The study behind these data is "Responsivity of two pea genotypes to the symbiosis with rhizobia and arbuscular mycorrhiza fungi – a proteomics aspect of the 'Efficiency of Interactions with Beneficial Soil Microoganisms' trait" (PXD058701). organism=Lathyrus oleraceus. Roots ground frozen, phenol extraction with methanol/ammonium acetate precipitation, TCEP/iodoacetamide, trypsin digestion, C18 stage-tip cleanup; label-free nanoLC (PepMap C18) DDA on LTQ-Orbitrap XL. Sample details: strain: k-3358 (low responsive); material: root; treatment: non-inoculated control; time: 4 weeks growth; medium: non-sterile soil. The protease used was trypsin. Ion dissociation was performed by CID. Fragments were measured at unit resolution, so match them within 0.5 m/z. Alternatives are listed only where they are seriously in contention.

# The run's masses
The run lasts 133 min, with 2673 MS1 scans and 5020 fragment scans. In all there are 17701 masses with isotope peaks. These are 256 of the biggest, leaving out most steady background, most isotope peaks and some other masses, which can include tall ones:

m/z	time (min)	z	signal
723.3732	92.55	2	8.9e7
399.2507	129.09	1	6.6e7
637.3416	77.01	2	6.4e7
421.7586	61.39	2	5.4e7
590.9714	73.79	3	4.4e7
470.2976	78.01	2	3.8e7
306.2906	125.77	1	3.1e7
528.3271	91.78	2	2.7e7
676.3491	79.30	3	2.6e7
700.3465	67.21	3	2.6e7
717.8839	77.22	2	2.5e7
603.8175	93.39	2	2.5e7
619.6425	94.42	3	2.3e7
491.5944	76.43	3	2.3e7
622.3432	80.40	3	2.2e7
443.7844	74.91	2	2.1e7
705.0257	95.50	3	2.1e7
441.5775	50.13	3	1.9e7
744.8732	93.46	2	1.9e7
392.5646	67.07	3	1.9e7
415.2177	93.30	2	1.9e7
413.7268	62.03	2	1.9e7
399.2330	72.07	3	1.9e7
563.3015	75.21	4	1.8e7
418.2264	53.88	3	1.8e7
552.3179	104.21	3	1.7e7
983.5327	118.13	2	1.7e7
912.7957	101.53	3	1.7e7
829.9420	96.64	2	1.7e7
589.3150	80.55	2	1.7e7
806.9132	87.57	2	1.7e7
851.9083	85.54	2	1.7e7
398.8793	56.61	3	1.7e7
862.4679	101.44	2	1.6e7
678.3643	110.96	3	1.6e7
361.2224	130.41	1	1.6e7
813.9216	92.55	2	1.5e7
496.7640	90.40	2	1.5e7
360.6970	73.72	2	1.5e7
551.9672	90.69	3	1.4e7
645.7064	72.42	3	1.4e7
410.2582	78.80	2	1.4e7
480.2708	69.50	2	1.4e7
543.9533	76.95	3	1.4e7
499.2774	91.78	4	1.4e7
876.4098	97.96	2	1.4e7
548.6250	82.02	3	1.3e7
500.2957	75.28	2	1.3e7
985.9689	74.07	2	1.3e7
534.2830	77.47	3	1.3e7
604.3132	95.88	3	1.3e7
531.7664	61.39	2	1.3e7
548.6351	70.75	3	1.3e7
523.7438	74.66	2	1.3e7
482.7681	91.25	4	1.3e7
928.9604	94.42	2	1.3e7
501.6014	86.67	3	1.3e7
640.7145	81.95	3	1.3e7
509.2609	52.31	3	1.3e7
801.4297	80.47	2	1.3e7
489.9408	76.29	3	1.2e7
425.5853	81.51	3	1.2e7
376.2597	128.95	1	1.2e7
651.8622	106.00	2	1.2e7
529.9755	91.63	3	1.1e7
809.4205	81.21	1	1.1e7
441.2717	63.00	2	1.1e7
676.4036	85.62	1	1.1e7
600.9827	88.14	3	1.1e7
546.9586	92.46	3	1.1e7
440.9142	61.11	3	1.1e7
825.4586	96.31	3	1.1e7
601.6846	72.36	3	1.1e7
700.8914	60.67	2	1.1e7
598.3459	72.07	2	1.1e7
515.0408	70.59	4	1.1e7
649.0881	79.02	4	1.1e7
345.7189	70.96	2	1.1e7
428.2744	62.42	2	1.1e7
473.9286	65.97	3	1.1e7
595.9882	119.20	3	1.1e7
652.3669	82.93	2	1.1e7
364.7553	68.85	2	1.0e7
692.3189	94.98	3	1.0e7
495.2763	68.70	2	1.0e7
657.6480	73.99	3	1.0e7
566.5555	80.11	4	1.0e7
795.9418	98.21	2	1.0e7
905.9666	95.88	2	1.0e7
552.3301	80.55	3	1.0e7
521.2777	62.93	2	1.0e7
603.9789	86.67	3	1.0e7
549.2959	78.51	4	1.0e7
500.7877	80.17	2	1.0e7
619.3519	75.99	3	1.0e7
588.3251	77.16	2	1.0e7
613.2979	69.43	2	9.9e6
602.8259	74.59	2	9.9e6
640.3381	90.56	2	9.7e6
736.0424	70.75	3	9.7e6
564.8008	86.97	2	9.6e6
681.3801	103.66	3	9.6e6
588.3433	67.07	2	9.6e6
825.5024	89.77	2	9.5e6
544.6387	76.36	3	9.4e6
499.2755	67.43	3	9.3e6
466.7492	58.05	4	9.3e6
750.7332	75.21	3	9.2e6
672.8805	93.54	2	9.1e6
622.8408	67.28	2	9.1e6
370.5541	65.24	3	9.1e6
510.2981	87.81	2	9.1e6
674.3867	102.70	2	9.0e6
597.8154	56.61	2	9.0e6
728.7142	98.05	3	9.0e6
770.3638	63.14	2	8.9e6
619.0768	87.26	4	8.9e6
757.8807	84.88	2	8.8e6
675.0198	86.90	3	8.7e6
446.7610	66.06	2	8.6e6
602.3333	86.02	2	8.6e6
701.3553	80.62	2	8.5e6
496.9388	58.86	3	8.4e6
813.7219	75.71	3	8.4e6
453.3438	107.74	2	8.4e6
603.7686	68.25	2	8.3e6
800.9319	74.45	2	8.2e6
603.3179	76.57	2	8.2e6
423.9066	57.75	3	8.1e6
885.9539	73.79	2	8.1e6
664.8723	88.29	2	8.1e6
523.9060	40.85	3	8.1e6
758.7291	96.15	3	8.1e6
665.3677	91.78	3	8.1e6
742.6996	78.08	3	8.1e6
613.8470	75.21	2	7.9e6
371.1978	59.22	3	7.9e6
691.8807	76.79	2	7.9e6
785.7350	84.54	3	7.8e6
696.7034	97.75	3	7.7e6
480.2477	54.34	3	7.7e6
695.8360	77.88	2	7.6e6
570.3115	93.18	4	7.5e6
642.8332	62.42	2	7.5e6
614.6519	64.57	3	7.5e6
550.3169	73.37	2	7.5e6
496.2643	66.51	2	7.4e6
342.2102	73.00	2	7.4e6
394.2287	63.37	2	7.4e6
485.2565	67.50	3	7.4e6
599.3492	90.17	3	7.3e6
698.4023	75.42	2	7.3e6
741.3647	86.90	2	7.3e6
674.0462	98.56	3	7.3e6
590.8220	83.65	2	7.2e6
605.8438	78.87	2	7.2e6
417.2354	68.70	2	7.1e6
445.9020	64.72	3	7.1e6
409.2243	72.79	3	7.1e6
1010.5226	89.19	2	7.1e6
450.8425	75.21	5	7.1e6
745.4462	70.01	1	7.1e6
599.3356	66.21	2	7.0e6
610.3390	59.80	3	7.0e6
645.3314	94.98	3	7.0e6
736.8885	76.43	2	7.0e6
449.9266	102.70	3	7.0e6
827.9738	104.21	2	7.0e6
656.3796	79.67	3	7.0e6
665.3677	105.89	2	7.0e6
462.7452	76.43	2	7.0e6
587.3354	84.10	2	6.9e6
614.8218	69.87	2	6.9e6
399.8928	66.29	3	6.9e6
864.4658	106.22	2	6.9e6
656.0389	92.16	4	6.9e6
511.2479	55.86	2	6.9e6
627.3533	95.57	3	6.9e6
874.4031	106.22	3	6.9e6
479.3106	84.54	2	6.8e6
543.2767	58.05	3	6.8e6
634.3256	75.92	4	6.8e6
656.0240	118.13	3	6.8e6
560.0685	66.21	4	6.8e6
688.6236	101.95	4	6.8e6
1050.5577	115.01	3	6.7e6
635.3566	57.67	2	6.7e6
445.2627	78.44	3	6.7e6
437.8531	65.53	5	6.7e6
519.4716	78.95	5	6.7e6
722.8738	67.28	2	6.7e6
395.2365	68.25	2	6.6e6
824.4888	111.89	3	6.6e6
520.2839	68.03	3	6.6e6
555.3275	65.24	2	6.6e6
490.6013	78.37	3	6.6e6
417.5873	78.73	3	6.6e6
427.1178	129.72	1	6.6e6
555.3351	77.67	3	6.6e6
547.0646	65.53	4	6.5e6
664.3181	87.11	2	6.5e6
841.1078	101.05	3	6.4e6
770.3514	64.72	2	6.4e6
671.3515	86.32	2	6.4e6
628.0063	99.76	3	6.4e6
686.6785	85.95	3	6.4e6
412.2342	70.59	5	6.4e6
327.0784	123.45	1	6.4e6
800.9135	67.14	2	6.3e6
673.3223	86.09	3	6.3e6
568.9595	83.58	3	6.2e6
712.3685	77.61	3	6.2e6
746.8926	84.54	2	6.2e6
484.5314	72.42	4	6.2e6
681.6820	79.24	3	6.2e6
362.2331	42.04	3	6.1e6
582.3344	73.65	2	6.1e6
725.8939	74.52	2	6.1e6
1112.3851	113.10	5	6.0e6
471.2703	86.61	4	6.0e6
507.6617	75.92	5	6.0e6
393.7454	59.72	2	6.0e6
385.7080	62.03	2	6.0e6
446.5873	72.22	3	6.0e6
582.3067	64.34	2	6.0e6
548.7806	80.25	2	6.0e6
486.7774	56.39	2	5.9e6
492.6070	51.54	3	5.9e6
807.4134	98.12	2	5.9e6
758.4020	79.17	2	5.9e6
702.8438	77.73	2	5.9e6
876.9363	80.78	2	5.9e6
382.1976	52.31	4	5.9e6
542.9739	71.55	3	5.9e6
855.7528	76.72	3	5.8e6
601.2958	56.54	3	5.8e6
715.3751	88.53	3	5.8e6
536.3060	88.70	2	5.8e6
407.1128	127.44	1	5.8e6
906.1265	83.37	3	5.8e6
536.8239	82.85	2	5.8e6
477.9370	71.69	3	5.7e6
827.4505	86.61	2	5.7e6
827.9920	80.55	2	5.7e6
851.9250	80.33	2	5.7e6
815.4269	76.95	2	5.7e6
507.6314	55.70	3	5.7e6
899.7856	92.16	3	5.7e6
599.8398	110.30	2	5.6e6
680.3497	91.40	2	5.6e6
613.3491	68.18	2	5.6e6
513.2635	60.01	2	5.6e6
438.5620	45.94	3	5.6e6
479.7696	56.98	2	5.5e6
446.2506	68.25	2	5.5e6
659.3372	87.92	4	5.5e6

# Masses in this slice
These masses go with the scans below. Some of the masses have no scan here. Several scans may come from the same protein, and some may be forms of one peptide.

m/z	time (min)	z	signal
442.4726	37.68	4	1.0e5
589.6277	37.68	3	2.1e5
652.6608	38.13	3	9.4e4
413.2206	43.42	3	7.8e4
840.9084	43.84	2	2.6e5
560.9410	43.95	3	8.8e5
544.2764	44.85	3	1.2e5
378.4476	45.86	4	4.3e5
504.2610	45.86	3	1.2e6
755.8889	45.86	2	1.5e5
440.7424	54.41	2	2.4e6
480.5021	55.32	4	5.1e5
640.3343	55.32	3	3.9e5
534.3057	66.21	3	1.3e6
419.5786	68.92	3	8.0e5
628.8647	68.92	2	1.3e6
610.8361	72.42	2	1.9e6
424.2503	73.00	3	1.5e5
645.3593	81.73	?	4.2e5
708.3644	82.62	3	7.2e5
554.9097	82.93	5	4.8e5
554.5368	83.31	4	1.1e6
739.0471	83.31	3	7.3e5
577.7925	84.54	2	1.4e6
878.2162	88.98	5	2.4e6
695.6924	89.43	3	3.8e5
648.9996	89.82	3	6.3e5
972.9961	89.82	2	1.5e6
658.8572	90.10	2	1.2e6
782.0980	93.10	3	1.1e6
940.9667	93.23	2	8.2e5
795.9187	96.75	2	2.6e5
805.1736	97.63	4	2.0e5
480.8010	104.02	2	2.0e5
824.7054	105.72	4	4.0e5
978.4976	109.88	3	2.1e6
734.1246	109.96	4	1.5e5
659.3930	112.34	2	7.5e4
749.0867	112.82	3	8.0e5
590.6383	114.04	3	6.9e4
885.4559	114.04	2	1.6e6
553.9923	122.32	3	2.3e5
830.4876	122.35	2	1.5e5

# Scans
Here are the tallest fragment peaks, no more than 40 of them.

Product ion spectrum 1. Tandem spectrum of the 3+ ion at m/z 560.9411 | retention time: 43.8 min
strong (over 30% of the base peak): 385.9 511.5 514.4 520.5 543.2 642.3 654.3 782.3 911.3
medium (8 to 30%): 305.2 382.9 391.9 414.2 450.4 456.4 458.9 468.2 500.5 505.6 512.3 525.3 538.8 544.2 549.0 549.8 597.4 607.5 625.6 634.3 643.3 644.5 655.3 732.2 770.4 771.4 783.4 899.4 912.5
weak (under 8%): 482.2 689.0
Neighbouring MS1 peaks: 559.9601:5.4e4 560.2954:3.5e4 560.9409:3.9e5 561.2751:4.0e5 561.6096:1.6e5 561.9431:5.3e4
Assignment: AKDVEVQEQGEYSAK
P(correct): 99%
Could also be: none found
Annotated peaks: 305.2 is y3+ | 468.2 is y4+ | 597.4 is y5+ | 654.3 is y6+ | 782.3 is y7+ | 391.9 is y7++ | 911.3 is y8+ | 456.4 is y8++ | 520.5 is y9++ | 634.3 is y11++ | 414.2 is b4+ | 642.3 is b6+ | 770.4 is b7+ | 385.9 is b7++ | 899.4 is b8+ | 450.4 is b8++ | 514.4 is b9++ | 607.5 is b11++ | 689.0 is b12++ | 382.9 is y7-H2O++ | 525.3 is b5-H2O+ | 543.2 is b5+ or b10++ | 643.3 is b6+ 13C | 655.3 is y6+ 13C | 771.4 is b7+ 13C | 783.4 is y7+ 13C | 912.5 is y8+ 13C

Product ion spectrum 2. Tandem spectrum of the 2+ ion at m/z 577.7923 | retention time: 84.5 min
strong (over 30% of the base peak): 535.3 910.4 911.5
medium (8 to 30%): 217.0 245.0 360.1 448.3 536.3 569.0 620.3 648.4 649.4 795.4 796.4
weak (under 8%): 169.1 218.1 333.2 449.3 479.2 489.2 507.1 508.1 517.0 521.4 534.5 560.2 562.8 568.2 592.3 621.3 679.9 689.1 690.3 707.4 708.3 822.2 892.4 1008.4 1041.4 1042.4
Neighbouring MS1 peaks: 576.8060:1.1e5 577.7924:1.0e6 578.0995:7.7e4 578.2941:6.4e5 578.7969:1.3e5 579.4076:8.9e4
Assignment: LMDFISDSVK
P(correct): 99%
Could also be: none found
Annotated peaks: 333.2 is y3+ | 448.3 is y4+ | 535.3 is y5+ | 648.4 is y6+ | 795.4 is y7+ | 910.4 is y8+ | 1041.4 is y9+ | 521.4 is y9++ | 245.0 is b2+ | 360.1 is b3+ | 507.1 is b4+ | 620.3 is b5+ | 707.4 is b6+ | 822.2 is b7+ | 1008.4 is b9+ | 892.4 is y8-H2O+ | 489.2 is b4-H2O+ | 217.0 is a2+ | 479.2 is a4+ | 569.0 is parent-H2O++ | 449.3 is y4+ 13C | 508.1 is b4+ 13C | 536.3 is y5+ 13C | 621.3 is b5+ 13C | 649.4 is y6+ 13C | 796.4 is y7+ 13C | 911.5 is y8+ 13C | 1042.4 is y9+ 13C

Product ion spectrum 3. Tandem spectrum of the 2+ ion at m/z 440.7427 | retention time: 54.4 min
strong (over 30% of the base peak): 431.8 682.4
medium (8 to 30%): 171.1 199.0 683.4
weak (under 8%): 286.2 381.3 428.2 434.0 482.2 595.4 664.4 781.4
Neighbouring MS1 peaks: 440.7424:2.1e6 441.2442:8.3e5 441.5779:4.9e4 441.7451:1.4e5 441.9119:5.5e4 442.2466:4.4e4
Assignment: VVSETAFK
P(correct): 90%
Could also be: none found
Annotated peaks: 595.4 is y5+ | 682.4 is y6+ | 781.4 is y7+ | 199.0 is b2+ | 286.2 is b3+ | 664.4 is y6-H2O+ | 171.1 is a2+ | 431.8 is parent-H2O++ | 683.4 is y6+ 13C

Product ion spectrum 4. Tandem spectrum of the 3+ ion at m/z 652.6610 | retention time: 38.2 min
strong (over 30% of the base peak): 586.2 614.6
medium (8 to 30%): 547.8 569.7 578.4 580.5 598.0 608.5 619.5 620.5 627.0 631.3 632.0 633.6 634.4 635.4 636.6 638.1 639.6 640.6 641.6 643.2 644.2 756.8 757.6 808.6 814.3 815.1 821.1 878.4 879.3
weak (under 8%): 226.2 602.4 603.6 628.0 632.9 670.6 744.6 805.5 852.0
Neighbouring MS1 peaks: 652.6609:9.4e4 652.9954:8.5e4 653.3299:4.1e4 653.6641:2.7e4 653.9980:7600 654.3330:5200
Assignment: SIKDSAAASSSEEHSKPKP
P(correct): 90%
Could also be: none found
Annotated peaks: 756.8 is y15++ | 878.4 is y17++ | 586.2 is y17+++ | 602.4 is b6+ | 808.6 is b16++ | 614.6 is b18+++ | 226.2 is y2-H2O+ | 598.0 is y11-H2O++

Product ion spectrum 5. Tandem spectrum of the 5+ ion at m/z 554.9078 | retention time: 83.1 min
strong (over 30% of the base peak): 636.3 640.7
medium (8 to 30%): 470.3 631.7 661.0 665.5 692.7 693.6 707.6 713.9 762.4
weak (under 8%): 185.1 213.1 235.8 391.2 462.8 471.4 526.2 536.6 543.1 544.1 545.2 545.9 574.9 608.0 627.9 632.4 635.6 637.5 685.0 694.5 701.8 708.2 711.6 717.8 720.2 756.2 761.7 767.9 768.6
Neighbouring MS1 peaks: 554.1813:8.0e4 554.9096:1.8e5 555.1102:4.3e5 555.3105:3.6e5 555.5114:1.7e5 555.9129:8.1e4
Assignment: IVMNHTPLRPLILGGDHSVSYPVVR
P(correct): 35%
Could also be: something unlisted (confidence 65%)
Annotated peaks: 470.3 is y4+ | 692.7 is y19+++ | 213.1 is b2+ | 185.1 is a2+ | 471.4 is y4+ 13C

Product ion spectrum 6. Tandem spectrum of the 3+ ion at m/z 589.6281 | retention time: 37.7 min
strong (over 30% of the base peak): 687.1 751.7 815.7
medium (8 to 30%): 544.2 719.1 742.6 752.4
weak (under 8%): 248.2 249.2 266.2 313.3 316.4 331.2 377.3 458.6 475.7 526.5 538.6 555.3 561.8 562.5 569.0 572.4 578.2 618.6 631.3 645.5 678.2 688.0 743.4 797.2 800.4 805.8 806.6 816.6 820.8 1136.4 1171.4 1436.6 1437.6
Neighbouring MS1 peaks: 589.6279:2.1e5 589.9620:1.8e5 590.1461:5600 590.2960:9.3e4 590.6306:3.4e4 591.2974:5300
Assignment: HKEHIAAYGEGNERR
P(correct): 99%
Could also be: none found
Annotated peaks: 331.2 is y2+ | 631.3 is y5+ | 316.4 is y5++ | 561.8 is y10++ | 618.6 is y11++ | 687.1 is y12++ | 751.7 is y13++ | 815.7 is y14++ | 544.2 is y14+++ | 266.2 is b2+ | 569.0 is b10++ | 1436.6 is b13+ | 719.1 is b13++ | 797.2 is b14++ | 313.3 is y2-H2O+ | 806.6 is y14-H2O++ | 248.2 is b2-H2O+ | 377.3 is b3-H2O+ | 1437.6 is b13+ 13C

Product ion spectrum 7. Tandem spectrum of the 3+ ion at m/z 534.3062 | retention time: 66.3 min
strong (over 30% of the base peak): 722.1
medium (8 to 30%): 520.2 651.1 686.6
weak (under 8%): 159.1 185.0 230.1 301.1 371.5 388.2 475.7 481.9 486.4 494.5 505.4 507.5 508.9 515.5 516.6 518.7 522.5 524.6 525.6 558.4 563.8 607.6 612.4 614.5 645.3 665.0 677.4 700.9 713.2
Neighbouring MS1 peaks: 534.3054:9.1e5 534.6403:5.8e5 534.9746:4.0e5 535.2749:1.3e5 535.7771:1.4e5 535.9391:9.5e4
Assignment: SAAASSLSALKQPTIR
P(correct): 99%
Could also be: none found
Annotated peaks: 486.4 is y4+ | 614.5 is y5+ | 563.8 is y10++ | 607.6 is y11++ | 651.1 is y12++ | 686.6 is y13++ | 722.1 is y14++ | 159.1 is b2+ | 230.1 is b3+ | 301.1 is b4+ | 558.4 is b12++

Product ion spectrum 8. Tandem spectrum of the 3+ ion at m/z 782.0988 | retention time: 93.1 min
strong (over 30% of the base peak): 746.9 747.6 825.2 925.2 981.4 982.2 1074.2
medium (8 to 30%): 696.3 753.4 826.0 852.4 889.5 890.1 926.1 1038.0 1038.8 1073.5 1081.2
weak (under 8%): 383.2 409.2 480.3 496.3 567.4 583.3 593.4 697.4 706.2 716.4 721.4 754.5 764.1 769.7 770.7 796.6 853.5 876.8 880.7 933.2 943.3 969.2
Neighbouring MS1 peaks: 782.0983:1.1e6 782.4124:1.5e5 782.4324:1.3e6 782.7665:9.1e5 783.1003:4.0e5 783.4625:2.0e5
Assignment: VVAIIAEGVPESDTKELIAYAR
P(correct): 99%
Could also be: none found
Annotated peaks: 409.2 is y3+ | 480.3 is y4+ | 593.4 is y5+ | 706.2 is y6+ | 746.9 is y13++ | 796.6 is y14++ | 825.2 is y15++ | 889.5 is y16++ | 925.2 is y17++ | 981.4 is y18++ | 1038.0 is y19++ | 1073.5 is y20++ | 383.2 is b4+ | 496.3 is b5+ | 567.4 is b6+ | 696.3 is b7+ | 753.4 is b8+ | 852.4 is b9+ | 583.3 is b12++ | 876.8 is b17++ | 933.2 is b18++ | 697.4 is b7+ 13C | 754.5 is b8+ 13C | 853.5 is b9+ 13C

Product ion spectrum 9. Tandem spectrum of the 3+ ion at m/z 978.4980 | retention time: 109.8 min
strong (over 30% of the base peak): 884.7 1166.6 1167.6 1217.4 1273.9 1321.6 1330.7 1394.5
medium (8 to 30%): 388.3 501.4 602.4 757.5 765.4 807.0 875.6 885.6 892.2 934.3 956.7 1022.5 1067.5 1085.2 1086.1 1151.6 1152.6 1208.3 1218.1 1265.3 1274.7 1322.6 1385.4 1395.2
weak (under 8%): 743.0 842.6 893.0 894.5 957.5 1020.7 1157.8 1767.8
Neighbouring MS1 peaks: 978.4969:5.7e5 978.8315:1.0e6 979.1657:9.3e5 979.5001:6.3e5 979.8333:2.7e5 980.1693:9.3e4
Assignment: IFSHPDVAAEVPWYGIEQEYTLLQK
P(correct): 99%
Could also be: none found
Annotated peaks: 388.3 is y3+ | 501.4 is y4+ | 602.4 is y5+ | 765.4 is y6+ | 894.5 is y7+ | 1022.5 is y8+ | 1151.6 is y9+ | 1321.6 is y11+ | 743.0 is y12++ | 1767.8 is y14+ | 884.7 is y14++ | 934.3 is y15++ | 1067.5 is b10+ | 807.0 is b14++ | 892.2 is b16++ | 956.7 is b17++ | 1020.7 is b18++ | 1085.2 is b19++ | 1217.4 is b21++ | 1273.9 is b22++ | 1330.7 is b23++ | 1394.5 is b24++ | 875.6 is y14-H2O++ | 1157.8 is b20-H2O++ | 1208.3 is b21-H2O++ | 1385.4 is b24-H2O++ | 1166.6 is b11+ or b20++ | 1152.6 is y9+ 13C | 1322.6 is y11+ 13C

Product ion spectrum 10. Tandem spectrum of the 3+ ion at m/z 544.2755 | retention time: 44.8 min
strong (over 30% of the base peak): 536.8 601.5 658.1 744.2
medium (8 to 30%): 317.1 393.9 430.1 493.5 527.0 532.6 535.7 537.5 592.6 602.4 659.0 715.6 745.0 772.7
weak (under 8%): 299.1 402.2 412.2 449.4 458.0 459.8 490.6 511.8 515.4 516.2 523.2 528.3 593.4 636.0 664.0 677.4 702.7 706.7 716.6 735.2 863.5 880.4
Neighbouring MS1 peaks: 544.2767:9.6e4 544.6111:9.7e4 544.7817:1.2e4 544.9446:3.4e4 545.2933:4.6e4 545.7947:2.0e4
Assignment: SGGDLESAQGKNQALR
P(correct): 99%
Could also be: none found
Annotated peaks: 393.9 is y7++ | 458.0 is y8++ | 493.5 is y9++ | 536.8 is y10++ | 658.1 is y12++ | 715.6 is y13++ | 744.2 is y14++ | 772.7 is y15++ | 317.1 is b4+ | 430.1 is b5+ | 299.1 is b4-H2O+ | 412.2 is b5-H2O+ | 601.5 is y11++ or y5+

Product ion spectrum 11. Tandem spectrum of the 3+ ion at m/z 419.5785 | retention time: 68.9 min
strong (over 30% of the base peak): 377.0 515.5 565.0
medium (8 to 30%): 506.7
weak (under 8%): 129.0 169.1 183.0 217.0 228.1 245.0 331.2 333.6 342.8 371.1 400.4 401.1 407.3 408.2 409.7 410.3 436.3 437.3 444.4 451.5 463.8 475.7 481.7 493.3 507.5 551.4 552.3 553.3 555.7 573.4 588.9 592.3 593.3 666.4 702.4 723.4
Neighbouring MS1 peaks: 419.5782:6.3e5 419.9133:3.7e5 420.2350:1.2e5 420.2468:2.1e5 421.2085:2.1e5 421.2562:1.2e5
Assignment: GAVQKAEEILAK
P(correct): 99%
Could also be: none found
Annotated peaks: 331.2 is y3+ | 573.4 is y5+ | 702.4 is y6+ | 451.5 is y8++ | 515.5 is y9++ | 565.0 is y10++ | 377.0 is y10+++ | 129.0 is b2+ | 228.1 is b3+ | 506.7 is y9-H2O++ or y9-NH3++

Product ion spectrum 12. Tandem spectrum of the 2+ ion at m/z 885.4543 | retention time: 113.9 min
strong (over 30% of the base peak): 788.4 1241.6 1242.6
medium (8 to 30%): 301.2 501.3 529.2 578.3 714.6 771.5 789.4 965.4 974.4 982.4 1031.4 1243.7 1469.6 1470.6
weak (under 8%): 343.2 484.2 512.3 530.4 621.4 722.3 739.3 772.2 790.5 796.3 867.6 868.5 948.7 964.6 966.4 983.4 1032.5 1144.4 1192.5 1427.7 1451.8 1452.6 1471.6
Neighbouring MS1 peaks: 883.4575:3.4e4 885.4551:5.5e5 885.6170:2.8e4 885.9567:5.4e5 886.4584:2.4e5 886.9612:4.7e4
Assignment: DINWPLGWPIGGYPGK
P(correct): 99%
Could also be: none found
Annotated peaks: 301.2 is y3+ | 578.3 is y6+ | 788.4 is y8+ | 974.4 is y9+ | 1031.4 is y10+ | 1144.4 is y11+ | 1241.6 is y12+ | 621.4 is y12++ | 1427.7 is y13+ | 714.6 is y13++ | 771.5 is y14++ | 343.2 is b3+ | 529.2 is b4+ | 739.3 is b6+ | 796.3 is b7+ | 982.4 is b8+ | 1192.5 is b10+ | 1469.6 is b13+ | 512.3 is b4-NH3+ | 722.3 is b6-NH3+ | 965.4 is b8-NH3+ | 1452.6 is b13-NH3+ | 501.3 is a4+ | 530.4 is b4+ 13C | 789.4 is y8+ 13C | 966.4 is b8-NH3+ 13C | 983.4 is b8+ 13C | 1032.5 is y10+ 13C | 1242.6 is y12+ 13C | 1470.6 is b13+ 13C

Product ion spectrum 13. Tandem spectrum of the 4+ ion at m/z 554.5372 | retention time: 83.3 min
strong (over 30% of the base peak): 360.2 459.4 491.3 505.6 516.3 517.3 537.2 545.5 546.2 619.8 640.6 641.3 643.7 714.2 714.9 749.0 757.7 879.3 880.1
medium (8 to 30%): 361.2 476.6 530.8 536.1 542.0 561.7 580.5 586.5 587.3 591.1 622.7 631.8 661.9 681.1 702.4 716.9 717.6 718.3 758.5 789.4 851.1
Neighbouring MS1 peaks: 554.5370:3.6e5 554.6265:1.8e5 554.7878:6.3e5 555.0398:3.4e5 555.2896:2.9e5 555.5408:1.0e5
Assignment: LTGKHETADINVFSWGVANR
P(correct): 99%
Could also be: none found
Annotated peaks: 360.2 is y3+ | 459.4 is y4+ | 516.3 is y5+ | 702.4 is y6+ | 789.4 is y7+ | 537.2 is b5+ | 591.1 is b11++ | 640.6 is b12++ | 714.2 is b13++ | 476.6 is b13+++ | 757.7 is b14++ | 505.6 is b14+++ | 879.3 is b16++ | 586.5 is b16+++ | 361.2 is y3+ 13C | 517.3 is y5+ 13C

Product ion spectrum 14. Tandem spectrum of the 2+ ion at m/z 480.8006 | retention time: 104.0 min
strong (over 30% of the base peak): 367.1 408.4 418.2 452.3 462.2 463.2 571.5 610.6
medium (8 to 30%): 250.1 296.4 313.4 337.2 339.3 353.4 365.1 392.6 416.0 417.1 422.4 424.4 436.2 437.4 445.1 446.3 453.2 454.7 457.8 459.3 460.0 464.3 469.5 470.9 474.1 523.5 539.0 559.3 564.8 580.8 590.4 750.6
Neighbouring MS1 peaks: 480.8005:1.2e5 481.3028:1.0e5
Assignment: none found

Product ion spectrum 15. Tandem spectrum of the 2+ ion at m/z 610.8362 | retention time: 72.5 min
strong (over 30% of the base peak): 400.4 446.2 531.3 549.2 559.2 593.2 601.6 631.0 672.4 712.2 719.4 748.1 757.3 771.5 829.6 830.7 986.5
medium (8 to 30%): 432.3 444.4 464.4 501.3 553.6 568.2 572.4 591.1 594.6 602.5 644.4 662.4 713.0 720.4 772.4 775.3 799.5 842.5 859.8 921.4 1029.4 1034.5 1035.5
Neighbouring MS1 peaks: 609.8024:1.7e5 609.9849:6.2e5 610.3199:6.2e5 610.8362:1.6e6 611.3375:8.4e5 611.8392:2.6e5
Assignment: SFGSAVILNQGK
P(correct): 99%
Could also be: none found
Annotated peaks: 446.2 is y4+ | 559.2 is y5+ | 672.4 is y6+ | 771.5 is y7+ | 842.5 is y8+ | 986.5 is y10+ | 549.2 is b6+ | 662.4 is b7+ | 775.3 is b8+ | 531.3 is b6-H2O+ | 644.4 is b7-H2O+ | 601.6 is parent-H2O++ | 772.4 is y7+ 13C

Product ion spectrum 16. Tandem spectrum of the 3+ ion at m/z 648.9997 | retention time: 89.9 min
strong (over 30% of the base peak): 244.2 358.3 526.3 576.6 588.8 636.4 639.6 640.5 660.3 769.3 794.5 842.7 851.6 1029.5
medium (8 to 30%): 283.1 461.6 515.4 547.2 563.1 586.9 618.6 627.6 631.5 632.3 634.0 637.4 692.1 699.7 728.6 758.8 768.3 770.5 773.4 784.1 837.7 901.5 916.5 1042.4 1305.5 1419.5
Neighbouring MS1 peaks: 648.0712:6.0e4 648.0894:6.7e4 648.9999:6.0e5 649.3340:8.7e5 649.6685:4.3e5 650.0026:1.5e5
Assignment: TPNAYILQQFENPANPK
P(correct): 99%
Could also be: none found
Annotated peaks: 244.2 is y2+ | 358.3 is y3+ | 526.3 is y5+ | 640.5 is y6+ | 769.3 is y7+ | 916.5 is y8+ | 586.9 is y10++ | 699.7 is y12++ | 547.2 is b5+ | 660.3 is b6+ | 773.4 is b7+ | 901.5 is b8+ | 1029.5 is b9+ | 515.4 is b9++ | 588.8 is b10++ | 1305.5 is b11+ | 1419.5 is b12+ | 758.8 is b13++ | 794.5 is b14++ | 851.6 is b15++ | 842.7 is b15-H2O++ | 770.5 is y7+ 13C

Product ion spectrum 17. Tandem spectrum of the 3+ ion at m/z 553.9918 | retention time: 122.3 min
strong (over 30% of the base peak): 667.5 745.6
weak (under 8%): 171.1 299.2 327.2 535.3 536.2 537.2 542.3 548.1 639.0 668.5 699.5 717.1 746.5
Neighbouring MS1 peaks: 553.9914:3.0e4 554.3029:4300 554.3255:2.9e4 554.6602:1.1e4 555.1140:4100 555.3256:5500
Assignment: GLGVGDVISLLWFKR
P(correct): 90%
Could also be: none found
Annotated peaks: 667.5 is y11++ | 717.1 is y12++ | 745.6 is y13++ | 327.2 is b4+ | 299.2 is a4+

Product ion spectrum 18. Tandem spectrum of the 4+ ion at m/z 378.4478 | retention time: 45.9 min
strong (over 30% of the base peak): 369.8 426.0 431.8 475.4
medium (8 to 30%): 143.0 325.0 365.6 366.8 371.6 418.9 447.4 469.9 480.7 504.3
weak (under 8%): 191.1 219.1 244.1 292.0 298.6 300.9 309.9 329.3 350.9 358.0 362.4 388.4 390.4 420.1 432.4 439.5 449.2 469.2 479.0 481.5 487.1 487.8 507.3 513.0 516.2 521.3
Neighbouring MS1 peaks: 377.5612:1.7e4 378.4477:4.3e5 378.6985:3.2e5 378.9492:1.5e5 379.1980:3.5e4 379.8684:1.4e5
Assignment: SMRENGGYEVIKK
P(correct): 99%
Could also be: none found
Annotated peaks: 388.4 is y3+ | 390.4 is y6++ | 418.9 is y7++ | 447.4 is y8++ | 431.8 is y11+++ | 475.4 is y12+++ | 219.1 is b2+ | 366.8 is b7++ | 191.1 is a2+ | 504.3 is b4+ or y9++

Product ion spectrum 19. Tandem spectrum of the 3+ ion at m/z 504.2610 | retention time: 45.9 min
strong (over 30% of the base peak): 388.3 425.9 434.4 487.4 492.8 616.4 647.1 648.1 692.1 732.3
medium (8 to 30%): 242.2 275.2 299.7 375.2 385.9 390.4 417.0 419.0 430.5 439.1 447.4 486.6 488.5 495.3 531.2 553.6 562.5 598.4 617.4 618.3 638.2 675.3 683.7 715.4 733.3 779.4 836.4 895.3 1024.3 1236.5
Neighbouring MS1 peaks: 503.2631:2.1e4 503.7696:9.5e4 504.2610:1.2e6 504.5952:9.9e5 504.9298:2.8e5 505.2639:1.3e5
Same neutral mass as scan 18, at another charge and at about the same time. Recurring here: that scan's y3+, y6++, y7++ and y8++.
Assignment: SMRENGGYEVIKK
P(correct): 99%
Could also be: none found
Annotated peaks: 275.2 is y2+ | 388.3 is y3+ | 487.4 is y4+ | 616.4 is y5+ | 779.4 is y6+ | 390.4 is y6++ | 836.4 is y7+ | 419.0 is y7++ | 447.4 is y8++ | 647.1 is y11++ | 375.2 is b3+ | 675.3 is b6+ | 732.3 is b7+ | 895.3 is b8+ | 1024.3 is b9+ | 562.5 is b10++ | 1236.5 is b11+ | 598.4 is y5-H2O+ | 495.3 is y9-H2O++ | 488.5 is y4+ 13C | 617.4 is y5+ 13C | 733.3 is b7+ 13C

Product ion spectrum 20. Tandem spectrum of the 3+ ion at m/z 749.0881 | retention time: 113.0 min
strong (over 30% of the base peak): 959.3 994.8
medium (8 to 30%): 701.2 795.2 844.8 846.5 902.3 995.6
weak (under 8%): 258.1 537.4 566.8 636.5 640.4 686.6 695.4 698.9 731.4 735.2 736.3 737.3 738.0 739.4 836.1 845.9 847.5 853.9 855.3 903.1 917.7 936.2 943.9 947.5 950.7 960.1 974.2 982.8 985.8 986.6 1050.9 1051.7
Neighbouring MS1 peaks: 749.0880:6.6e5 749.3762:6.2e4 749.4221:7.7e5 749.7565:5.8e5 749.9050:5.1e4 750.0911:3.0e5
Assignment: SGIANDVTELIGKTPLVYLNK
P(correct): 99%
Could also be: none found
Annotated peaks: 537.4 is y4+ | 636.5 is y5+ | 846.5 is y7+ | 947.5 is y8+ | 566.8 is y10++ | 795.2 is y14++ | 844.8 is y15++ | 902.3 is y16++ | 959.3 is y17++ | 994.8 is y18++ | 258.1 is b3+ | 855.3 is b17++ | 731.4 is y6-H2O+ | 640.4 is b7-NH3+ | 847.5 is y7+ 13C

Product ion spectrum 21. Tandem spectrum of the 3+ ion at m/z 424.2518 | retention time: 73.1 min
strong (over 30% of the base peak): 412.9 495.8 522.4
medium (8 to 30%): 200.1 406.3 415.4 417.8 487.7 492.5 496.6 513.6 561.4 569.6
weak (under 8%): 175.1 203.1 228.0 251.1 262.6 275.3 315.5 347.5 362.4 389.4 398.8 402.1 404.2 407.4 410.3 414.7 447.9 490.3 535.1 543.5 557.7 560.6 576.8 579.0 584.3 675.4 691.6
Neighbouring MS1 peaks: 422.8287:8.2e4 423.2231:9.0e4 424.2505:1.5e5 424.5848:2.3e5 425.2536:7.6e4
Assignment: unidentified

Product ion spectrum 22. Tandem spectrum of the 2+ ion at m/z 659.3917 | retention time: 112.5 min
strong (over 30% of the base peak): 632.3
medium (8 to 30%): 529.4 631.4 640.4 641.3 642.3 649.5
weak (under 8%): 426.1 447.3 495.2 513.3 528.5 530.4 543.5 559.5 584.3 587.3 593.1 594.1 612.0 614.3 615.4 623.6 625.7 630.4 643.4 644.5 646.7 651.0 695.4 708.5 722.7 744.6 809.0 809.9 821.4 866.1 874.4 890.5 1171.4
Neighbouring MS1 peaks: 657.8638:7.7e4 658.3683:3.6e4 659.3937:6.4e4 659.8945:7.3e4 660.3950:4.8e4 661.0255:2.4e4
Assignment: GLLNVLGEYVIK
P(correct): 60%
Could also be: something unlisted (confidence 40%)
Annotated peaks: 708.5 is y6+ | 821.4 is y7+ | 631.4 is y11++ | 649.5 is b7-H2O+

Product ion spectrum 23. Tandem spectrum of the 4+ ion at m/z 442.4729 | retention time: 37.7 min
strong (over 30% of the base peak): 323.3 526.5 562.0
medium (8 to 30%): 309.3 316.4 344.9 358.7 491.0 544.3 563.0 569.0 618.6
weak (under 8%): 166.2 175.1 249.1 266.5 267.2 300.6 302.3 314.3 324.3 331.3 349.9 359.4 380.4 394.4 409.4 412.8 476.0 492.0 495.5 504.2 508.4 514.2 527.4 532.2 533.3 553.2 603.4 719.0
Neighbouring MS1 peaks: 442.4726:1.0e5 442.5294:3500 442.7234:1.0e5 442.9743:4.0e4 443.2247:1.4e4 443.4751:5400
The same neutral mass as scan 6, in a different charge state and at about the same time. Shared peaks include scan 6's b10++, b13++, y2+, y5++, y10++, y11++ and y14+++.
Assignment: HKEHIAAYGEGNERR
P(correct): 99%
Could also be: none found
Annotated peaks: 331.3 is y2+ | 166.2 is y2++ | 316.4 is y5++ | 409.4 is y7++ | 491.0 is y8++ | 526.5 is y9++ | 562.0 is y10++ | 618.6 is y11++ | 544.3 is y14+++ | 532.2 is b4+ | 323.3 is b5++ | 358.7 is b6++ | 394.4 is b7++ | 476.0 is b8++ | 569.0 is b10++ | 719.0 is b13++ | 514.2 is b4-H2O+ | 533.3 is b4+ 13C

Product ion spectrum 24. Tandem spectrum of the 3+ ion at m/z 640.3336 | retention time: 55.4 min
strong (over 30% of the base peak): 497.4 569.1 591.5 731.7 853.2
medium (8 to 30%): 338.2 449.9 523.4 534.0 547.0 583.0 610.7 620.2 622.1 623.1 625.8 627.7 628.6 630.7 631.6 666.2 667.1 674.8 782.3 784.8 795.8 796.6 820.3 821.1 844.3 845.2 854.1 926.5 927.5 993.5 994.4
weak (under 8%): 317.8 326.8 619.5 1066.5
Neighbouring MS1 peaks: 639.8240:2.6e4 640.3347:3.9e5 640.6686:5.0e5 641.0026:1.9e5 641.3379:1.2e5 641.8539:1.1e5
Assignment: TLNEIQKVPEDEGYRK
P(correct): 99%
Could also be: none found
Annotated peaks: 523.4 is y4+ | 326.8 is y5++ | 993.5 is y8+ | 497.4 is y8++ | 547.0 is y9++ | 610.7 is y10++ | 674.8 is y11++ | 731.7 is y12++ | 795.8 is y13++ | 853.2 is y14++ | 569.1 is y14+++ | 926.5 is b8+ | 317.8 is y5-H2O++ | 927.5 is b8+ 13C | 994.4 is y8+ 13C

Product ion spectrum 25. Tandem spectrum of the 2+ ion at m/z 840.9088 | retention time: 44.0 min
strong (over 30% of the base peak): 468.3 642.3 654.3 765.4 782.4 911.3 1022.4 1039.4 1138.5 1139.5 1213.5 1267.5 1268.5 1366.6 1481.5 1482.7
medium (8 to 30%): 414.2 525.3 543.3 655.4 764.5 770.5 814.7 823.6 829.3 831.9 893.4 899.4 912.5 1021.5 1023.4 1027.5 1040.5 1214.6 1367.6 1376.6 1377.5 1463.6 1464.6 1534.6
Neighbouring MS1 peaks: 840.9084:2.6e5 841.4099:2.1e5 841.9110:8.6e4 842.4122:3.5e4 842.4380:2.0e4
The same neutral mass as scan 1, at another charge and at about the same time. Shared peaks include scan 1's b4+, b6+, b7+, b8+, y4+, y6+, y7+ and y8+.
Assignment: AKDVEVQEQGEYSAK
P(correct): 99%
Could also be: none found
Annotated peaks: 468.3 is y4+ | 654.3 is y6+ | 782.4 is y7+ | 911.3 is y8+ | 1039.4 is y9+ | 1138.5 is y10+ | 1267.5 is y11+ | 1366.6 is y12+ | 1481.5 is y13+ | 414.2 is b4+ | 543.3 is b5+ | 642.3 is b6+ | 770.5 is b7+ | 899.4 is b8+ | 1027.5 is b9+ | 1213.5 is b11+ | 1376.6 is b12+ | 1463.6 is b13+ | 1534.6 is b14+ | 893.4 is y8-H2O+ | 1021.5 is y9-H2O+ | 1022.4 is y9-NH3+ | 1464.6 is y13-NH3+ | 525.3 is b5-H2O+ | 831.9 is parent-H2O++ | 655.4 is y6+ 13C | 912.5 is y8+ 13C | 1023.4 is y9-NH3+ 13C | 1040.5 is y9+ 13C | 1139.5 is y10+ 13C | 1214.6 is b11+ 13C | 1268.5 is y11+ 13C | 1367.6 is y12+ 13C | 1377.5 is b12+ 13C | 1482.7 is y13+ 13C

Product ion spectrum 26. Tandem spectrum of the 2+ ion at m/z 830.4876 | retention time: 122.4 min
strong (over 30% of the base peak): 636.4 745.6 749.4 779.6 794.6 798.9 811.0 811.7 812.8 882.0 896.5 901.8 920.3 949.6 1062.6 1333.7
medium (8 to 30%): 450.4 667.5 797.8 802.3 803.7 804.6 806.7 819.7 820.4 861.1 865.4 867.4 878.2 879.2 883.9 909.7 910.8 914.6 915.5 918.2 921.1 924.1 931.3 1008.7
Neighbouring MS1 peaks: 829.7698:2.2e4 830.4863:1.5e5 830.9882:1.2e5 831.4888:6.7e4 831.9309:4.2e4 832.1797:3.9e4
Assignment: GLGVGDVISLLWFKR
P(correct): 99%
Could also be: none found
Annotated peaks: 450.4 is y3+ | 636.4 is y4+ | 749.4 is y5+ | 949.6 is y7+ | 1062.6 is y8+ | 1333.7 is y11+ | 667.5 is y11++ | 745.6 is y13++

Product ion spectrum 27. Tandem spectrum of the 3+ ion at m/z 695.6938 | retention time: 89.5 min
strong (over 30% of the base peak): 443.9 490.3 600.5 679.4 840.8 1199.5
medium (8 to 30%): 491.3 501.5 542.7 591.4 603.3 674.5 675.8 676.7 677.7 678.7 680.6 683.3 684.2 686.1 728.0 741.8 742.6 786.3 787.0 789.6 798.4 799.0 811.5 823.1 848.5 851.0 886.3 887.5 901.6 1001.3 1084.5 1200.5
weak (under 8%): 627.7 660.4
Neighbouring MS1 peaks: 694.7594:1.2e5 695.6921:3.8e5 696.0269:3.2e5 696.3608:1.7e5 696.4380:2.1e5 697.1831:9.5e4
Assignment: GLITEGREDIDPDALPFAR
P(correct): 99%
Could also be: none found
Annotated peaks: 490.3 is y4+ | 603.3 is y5+ | 674.5 is y6+ | 886.3 is y8+ | 443.9 is y8++ | 1001.3 is y9+ | 501.5 is y9++ | 786.3 is y14++ | 851.0 is y15++ | 901.6 is y16++ | 1084.5 is b10+ | 542.7 is b10++ | 1199.5 is b11+ | 600.5 is b11++ | 741.8 is b14++ | 798.4 is b15++ | 591.4 is b11-H2O++ | 789.6 is b15-H2O++ or y7+ | 491.3 is y4+ 13C | 887.5 is y8+ 13C | 1200.5 is b11+ 13C

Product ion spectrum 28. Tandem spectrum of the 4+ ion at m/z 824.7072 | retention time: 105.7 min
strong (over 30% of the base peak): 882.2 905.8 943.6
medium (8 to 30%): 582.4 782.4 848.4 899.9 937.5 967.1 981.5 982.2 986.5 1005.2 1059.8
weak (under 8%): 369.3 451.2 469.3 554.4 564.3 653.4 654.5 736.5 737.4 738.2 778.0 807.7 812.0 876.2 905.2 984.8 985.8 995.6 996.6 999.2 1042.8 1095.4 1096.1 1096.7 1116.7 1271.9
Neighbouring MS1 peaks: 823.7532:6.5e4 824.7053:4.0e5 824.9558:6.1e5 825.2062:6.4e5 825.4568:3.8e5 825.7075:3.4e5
Assignment: GLLGGAIATPTLLGVPLGHNASYHEGVIFAPPR
P(correct): 45%
Could also be: GLLGGAIATPTLLGVPLGHNASYHEGVLFAPPR (confidence 45%)
The I/L forms fit the peaks equally well.
Annotated peaks (first sequence): 369.3 is y3+ | 981.5 is y18++ | 1059.8 is y20++ | 1271.9 is y24++ | 882.2 is y25+++ | 905.8 is y26+++ | 943.6 is y27+++ | 967.1 is y28+++ | 1005.2 is y30+++ | 469.3 is b6+ | 582.4 is b7+ | 653.4 is b8+ | 451.2 is b6-H2O+ | 564.3 is b7-H2O+ | 736.5 is b9-H2O+ | 554.4 is a7+ | 782.4 is y7-NH3+ or y22+++ | 899.9 is y26-H2O+++ or y26-NH3+++ | 937.5 is y27-H2O+++ or y27-NH3+++ | 654.5 is b8+ 13C

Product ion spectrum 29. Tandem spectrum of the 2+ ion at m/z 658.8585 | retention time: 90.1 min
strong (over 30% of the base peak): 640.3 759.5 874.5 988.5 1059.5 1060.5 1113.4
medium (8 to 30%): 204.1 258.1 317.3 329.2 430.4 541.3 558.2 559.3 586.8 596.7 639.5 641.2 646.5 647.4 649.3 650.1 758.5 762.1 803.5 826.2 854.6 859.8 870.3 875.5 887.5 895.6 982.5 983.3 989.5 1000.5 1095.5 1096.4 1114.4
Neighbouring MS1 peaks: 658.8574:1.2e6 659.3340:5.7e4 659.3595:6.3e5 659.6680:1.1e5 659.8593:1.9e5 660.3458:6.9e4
Assignment: SGIANDVTELIGK
P(correct): 99%
Could also be: none found
Annotated peaks: 204.1 is y2+ | 317.3 is y3+ | 430.4 is y4+ | 559.3 is y5+ | 759.5 is y7+ | 874.5 is y8+ | 988.5 is y9+ | 1059.5 is y10+ | 586.8 is y11++ | 258.1 is b3+ | 329.2 is b4+ | 558.2 is b6+ | 758.5 is b8+ | 887.5 is b9+ | 1000.5 is b10+ | 1113.4 is b11+ | 640.3 is b7-NH3+ | 870.3 is b9-NH3+ | 982.5 is b10-H2O+ | 983.3 is b10-NH3+ | 1095.5 is b11-H2O+ | 541.3 is b6-NH3+ or y5-H2O+ | 650.1 is parent-H2O++ | 875.5 is y8+ 13C | 989.5 is y9+ 13C | 1060.5 is y10+ 13C | 1114.4 is b11+ 13C

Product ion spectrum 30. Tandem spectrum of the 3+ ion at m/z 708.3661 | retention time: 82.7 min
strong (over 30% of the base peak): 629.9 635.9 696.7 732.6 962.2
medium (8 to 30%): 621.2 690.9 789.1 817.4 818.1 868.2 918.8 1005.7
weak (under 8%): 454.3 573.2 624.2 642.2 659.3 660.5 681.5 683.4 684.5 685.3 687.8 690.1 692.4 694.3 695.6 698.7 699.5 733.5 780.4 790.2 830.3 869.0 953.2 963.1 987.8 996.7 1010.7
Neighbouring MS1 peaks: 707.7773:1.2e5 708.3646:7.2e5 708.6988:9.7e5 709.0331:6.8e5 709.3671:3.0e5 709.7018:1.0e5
Assignment: ISSTTGLGSNFFQVHEAVTK
P(correct): 90%
Could also be: none found
Annotated peaks: 684.5 is y6+ | 732.6 is y13++ | 817.4 is y15++ | 868.2 is y16++ | 962.2 is y18++ | 1005.7 is y19++ | 789.1 is y14++ or b15++ | 918.8 is y17++ or b10+

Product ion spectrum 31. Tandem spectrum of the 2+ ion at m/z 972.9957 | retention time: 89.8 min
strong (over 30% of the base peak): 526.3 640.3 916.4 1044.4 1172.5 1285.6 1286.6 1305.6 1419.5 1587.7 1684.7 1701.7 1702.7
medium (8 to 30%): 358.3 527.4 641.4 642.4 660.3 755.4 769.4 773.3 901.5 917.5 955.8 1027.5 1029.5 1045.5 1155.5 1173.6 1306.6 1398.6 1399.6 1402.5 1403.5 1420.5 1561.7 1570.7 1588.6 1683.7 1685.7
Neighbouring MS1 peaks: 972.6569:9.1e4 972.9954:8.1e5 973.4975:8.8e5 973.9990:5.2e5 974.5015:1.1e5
Same neutral mass as scan 16, in a different charge state and at about the same time. The peaks in common include that scan's b9+, b11+, b12+, y3+, y5+, y6+, y7+ and y8+.
Assignment: TPNAYILQQFENPANPK
P(correct): 99%
Could also be: none found
Annotated peaks: 358.3 is y3+ | 526.3 is y5+ | 640.3 is y6+ | 769.4 is y7+ | 916.4 is y8+ | 1044.4 is y9+ | 1172.5 is y10+ | 1285.6 is y11+ | 1398.6 is y12+ | 1561.7 is y13+ | 660.3 is b6+ | 773.3 is b7+ | 901.5 is b8+ | 1029.5 is b9+ | 1305.6 is b11+ | 1419.5 is b12+ | 1587.7 is b14+ | 1701.7 is b15+ | 1155.5 is y10-NH3+ | 755.4 is b7-H2O+ | 1402.5 is b12-NH3+ | 1570.7 is b14-NH3+ | 1683.7 is b15-H2O+ | 527.4 is y5+ 13C | 641.4 is y6+ 13C | 917.5 is y8+ 13C | 1045.5 is y9+ 13C | 1173.6 is y10+ 13C | 1286.6 is y11+ 13C | 1306.6 is b11+ 13C | 1399.6 is y12+ 13C | 1403.5 is b12-NH3+ 13C | 1420.5 is b12+ 13C | 1588.6 is b14+ 13C | 1702.7 is b15+ 13C

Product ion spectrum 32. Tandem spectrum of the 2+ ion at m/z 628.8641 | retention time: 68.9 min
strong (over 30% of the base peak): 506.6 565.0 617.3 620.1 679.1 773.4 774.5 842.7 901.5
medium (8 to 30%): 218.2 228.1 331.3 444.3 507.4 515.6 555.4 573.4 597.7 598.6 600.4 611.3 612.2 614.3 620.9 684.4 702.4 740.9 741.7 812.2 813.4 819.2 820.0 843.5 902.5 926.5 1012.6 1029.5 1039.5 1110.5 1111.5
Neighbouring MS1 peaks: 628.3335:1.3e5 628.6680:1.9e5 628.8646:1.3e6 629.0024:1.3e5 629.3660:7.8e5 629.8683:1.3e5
The same neutral mass as scan 11, in a different charge state and at about the same time. The peaks in common include that scan's b3+, y3+, y5+, y6+, y9++ and y10++.
Assignment: GAVQKAEEILAK
P(correct): 99%
Could also be: none found
Annotated peaks: 218.2 is y2+ | 331.3 is y3+ | 444.3 is y4+ | 573.4 is y5+ | 702.4 is y6+ | 773.4 is y7+ | 901.5 is y8+ | 1029.5 is y9+ | 515.6 is y9++ | 565.0 is y10++ | 600.4 is y11++ | 228.1 is b3+ | 684.4 is b7+ | 813.4 is b8+ | 926.5 is b9+ | 1039.5 is b10+ | 1110.5 is b11+ | 1012.6 is y9-NH3+ | 555.4 is b6+ or y5-H2O+ | 620.1 is parent-H2O++ | 774.5 is y7+ 13C | 902.5 is y8+ 13C | 1111.5 is b11+ 13C

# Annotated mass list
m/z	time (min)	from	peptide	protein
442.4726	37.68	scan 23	HKEHIAAYGEGNERR	GS3A (or a close relative)
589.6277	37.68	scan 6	HKEHIAAYGEGNERR	GS3A (or a close relative)
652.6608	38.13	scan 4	SIKDSAAASSSEEHSKPKP	Uncharacterized protein (A0A9D5BIT8)
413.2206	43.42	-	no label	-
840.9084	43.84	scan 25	AKDVEVQEQGEYSAK	pip2-1
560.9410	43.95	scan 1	AKDVEVQEQGEYSAK	pip2-1
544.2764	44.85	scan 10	SGGDLESAQGKNQALR	ATP citrate synthase (A0A9D5BMQ5)
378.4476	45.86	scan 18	SMRENGGYEVIKK	GS3A (or a close relative)
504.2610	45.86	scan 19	SMRENGGYEVIKK	GS3A (or a close relative)
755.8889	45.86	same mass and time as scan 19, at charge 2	SMRENGGYEVIKK	GS3A (or a close relative)
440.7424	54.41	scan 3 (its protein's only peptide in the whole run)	VVSETAFK	Uncharacterized protein (A0A9D5H070) (rests on one peptide)
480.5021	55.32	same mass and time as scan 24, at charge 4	TLNEIQKVPEDEGYRK	Uncharacterized protein (A0A9D5BIT8)
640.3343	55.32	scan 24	TLNEIQKVPEDEGYRK	Uncharacterized protein (A0A9D5BIT8)
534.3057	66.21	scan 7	SAAASSLSALKQPTIR	ATP citrate synthase (A0A9D5BMQ5)
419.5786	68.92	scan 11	GAVQKAEEILAK	Cysteine synthase (A0A9D5AYL8)
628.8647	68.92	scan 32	GAVQKAEEILAK	Cysteine synthase (A0A9D5AYL8)
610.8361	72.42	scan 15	SFGSAVILNQGK	pip2-1
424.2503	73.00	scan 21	no label	-
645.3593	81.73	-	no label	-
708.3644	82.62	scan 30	ISSTTGLGSNFFQVHEAVTK	arginase (A0A9D4WE54)
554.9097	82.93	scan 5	IVMNHTPLRPLILGGDHSVSYPVVR (only a guess)	arginase (A0A9D4WE54), if the peptide is right
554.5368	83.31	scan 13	LTGKHETADINVFSWGVANR	GS3A (or a close relative)
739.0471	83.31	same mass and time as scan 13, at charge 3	LTGKHETADINVFSWGVANR	GS3A (or a close relative)
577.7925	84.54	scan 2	LMDFISDSVK	arginase (A0A9D4WE54)
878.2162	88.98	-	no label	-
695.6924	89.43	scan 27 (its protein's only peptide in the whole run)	GLITEGREDIDPDALPFAR	Malic enzyme (A0A9D4XKS9) (rests on one peptide)
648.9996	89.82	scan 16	TPNAYILQQFENPANPK	Cysteine synthase (A0A9D5AYL8)
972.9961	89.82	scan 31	TPNAYILQQFENPANPK	Cysteine synthase (A0A9D5AYL8)
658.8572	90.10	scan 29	SGIANDVTELIGK	Cysteine synthase (A0A9D5AYL8)
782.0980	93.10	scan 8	VVAIIAEGVPESDTKELIAYAR	ATP citrate synthase (A0A9D5BMQ5)
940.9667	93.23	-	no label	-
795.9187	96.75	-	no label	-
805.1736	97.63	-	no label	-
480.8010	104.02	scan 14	no label	-
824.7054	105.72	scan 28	GLLGGAIATPTLLGVPLGHNASYHEGVIFAPPR (I or L uncertain)	arginase (A0A9D4WE54)
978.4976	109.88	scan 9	IFSHPDVAAEVPWYGIEQEYTLLQK	GS3A (or a close relative)
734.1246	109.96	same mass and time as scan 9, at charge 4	IFSHPDVAAEVPWYGIEQEYTLLQK	GS3A (or a close relative)
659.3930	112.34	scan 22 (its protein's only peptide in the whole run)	GLLNVLGEYVIK (uncertain)	Short-chain dehydrogenase TIC 32 (A0A9D5GY73), if the peptide is right (rests on one peptide)
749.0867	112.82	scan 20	SGIANDVTELIGKTPLVYLNK	Cysteine synthase (A0A9D5AYL8)
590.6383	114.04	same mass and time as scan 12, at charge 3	DINWPLGWPIGGYPGK	GS3A (or a close relative)
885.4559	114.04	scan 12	DINWPLGWPIGGYPGK	GS3A (or a close relative)
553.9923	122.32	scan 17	GLGVGDVISLLWFKR	ATP citrate synthase (A0A9D5BMQ5)
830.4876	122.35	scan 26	GLGVGDVISLLWFKR	ATP citrate synthase (A0A9D5BMQ5)

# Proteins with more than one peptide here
- Scans 1, 15 and 25: 2 peptides of Aquaporin PIP2-7 (pip2-1, Q9XGG8). These scans cover residues 2-16 and 232-243 of its 285 residues.
- Scans 2, 28 and 30: 3 peptides of arginase (KIW84_065864, A0A9D4WE54). These scans cover residues 63-82, 112-144 and 191-200 of its 400 residues. Scan 5 may belong here too.
- Scans 4 and 24: 2 peptides of Uncharacterized protein (KIW84_012826, A0A9D5BIT8). These scans cover residues 40-55 and 166-184 of its 184 residues.
- Scans 6, 9, 12, 13, 18, 19 and 23: 5 peptides of Glutamine synthetase root isozyme A (GS3A, P07694). These scans cover residues 113-153, 256-268 and 277-311 of its 357 residues. Each could also come from a close relative.
- Scans 7, 8, 10, 17 and 26: 4 peptides of ATP citrate synthase (KIW84_014433, A0A9D5BMQ5). These scans cover residues 90-127, 278-293 and 379-393 of its 608 residues.
- Scans 11, 16, 20, 29, 31 and 32: 4 peptides of Cysteine synthase (KIW84_046431, A0A9D5AYL8). These scans cover residues 6-26 and 130-158 of its 325 residues.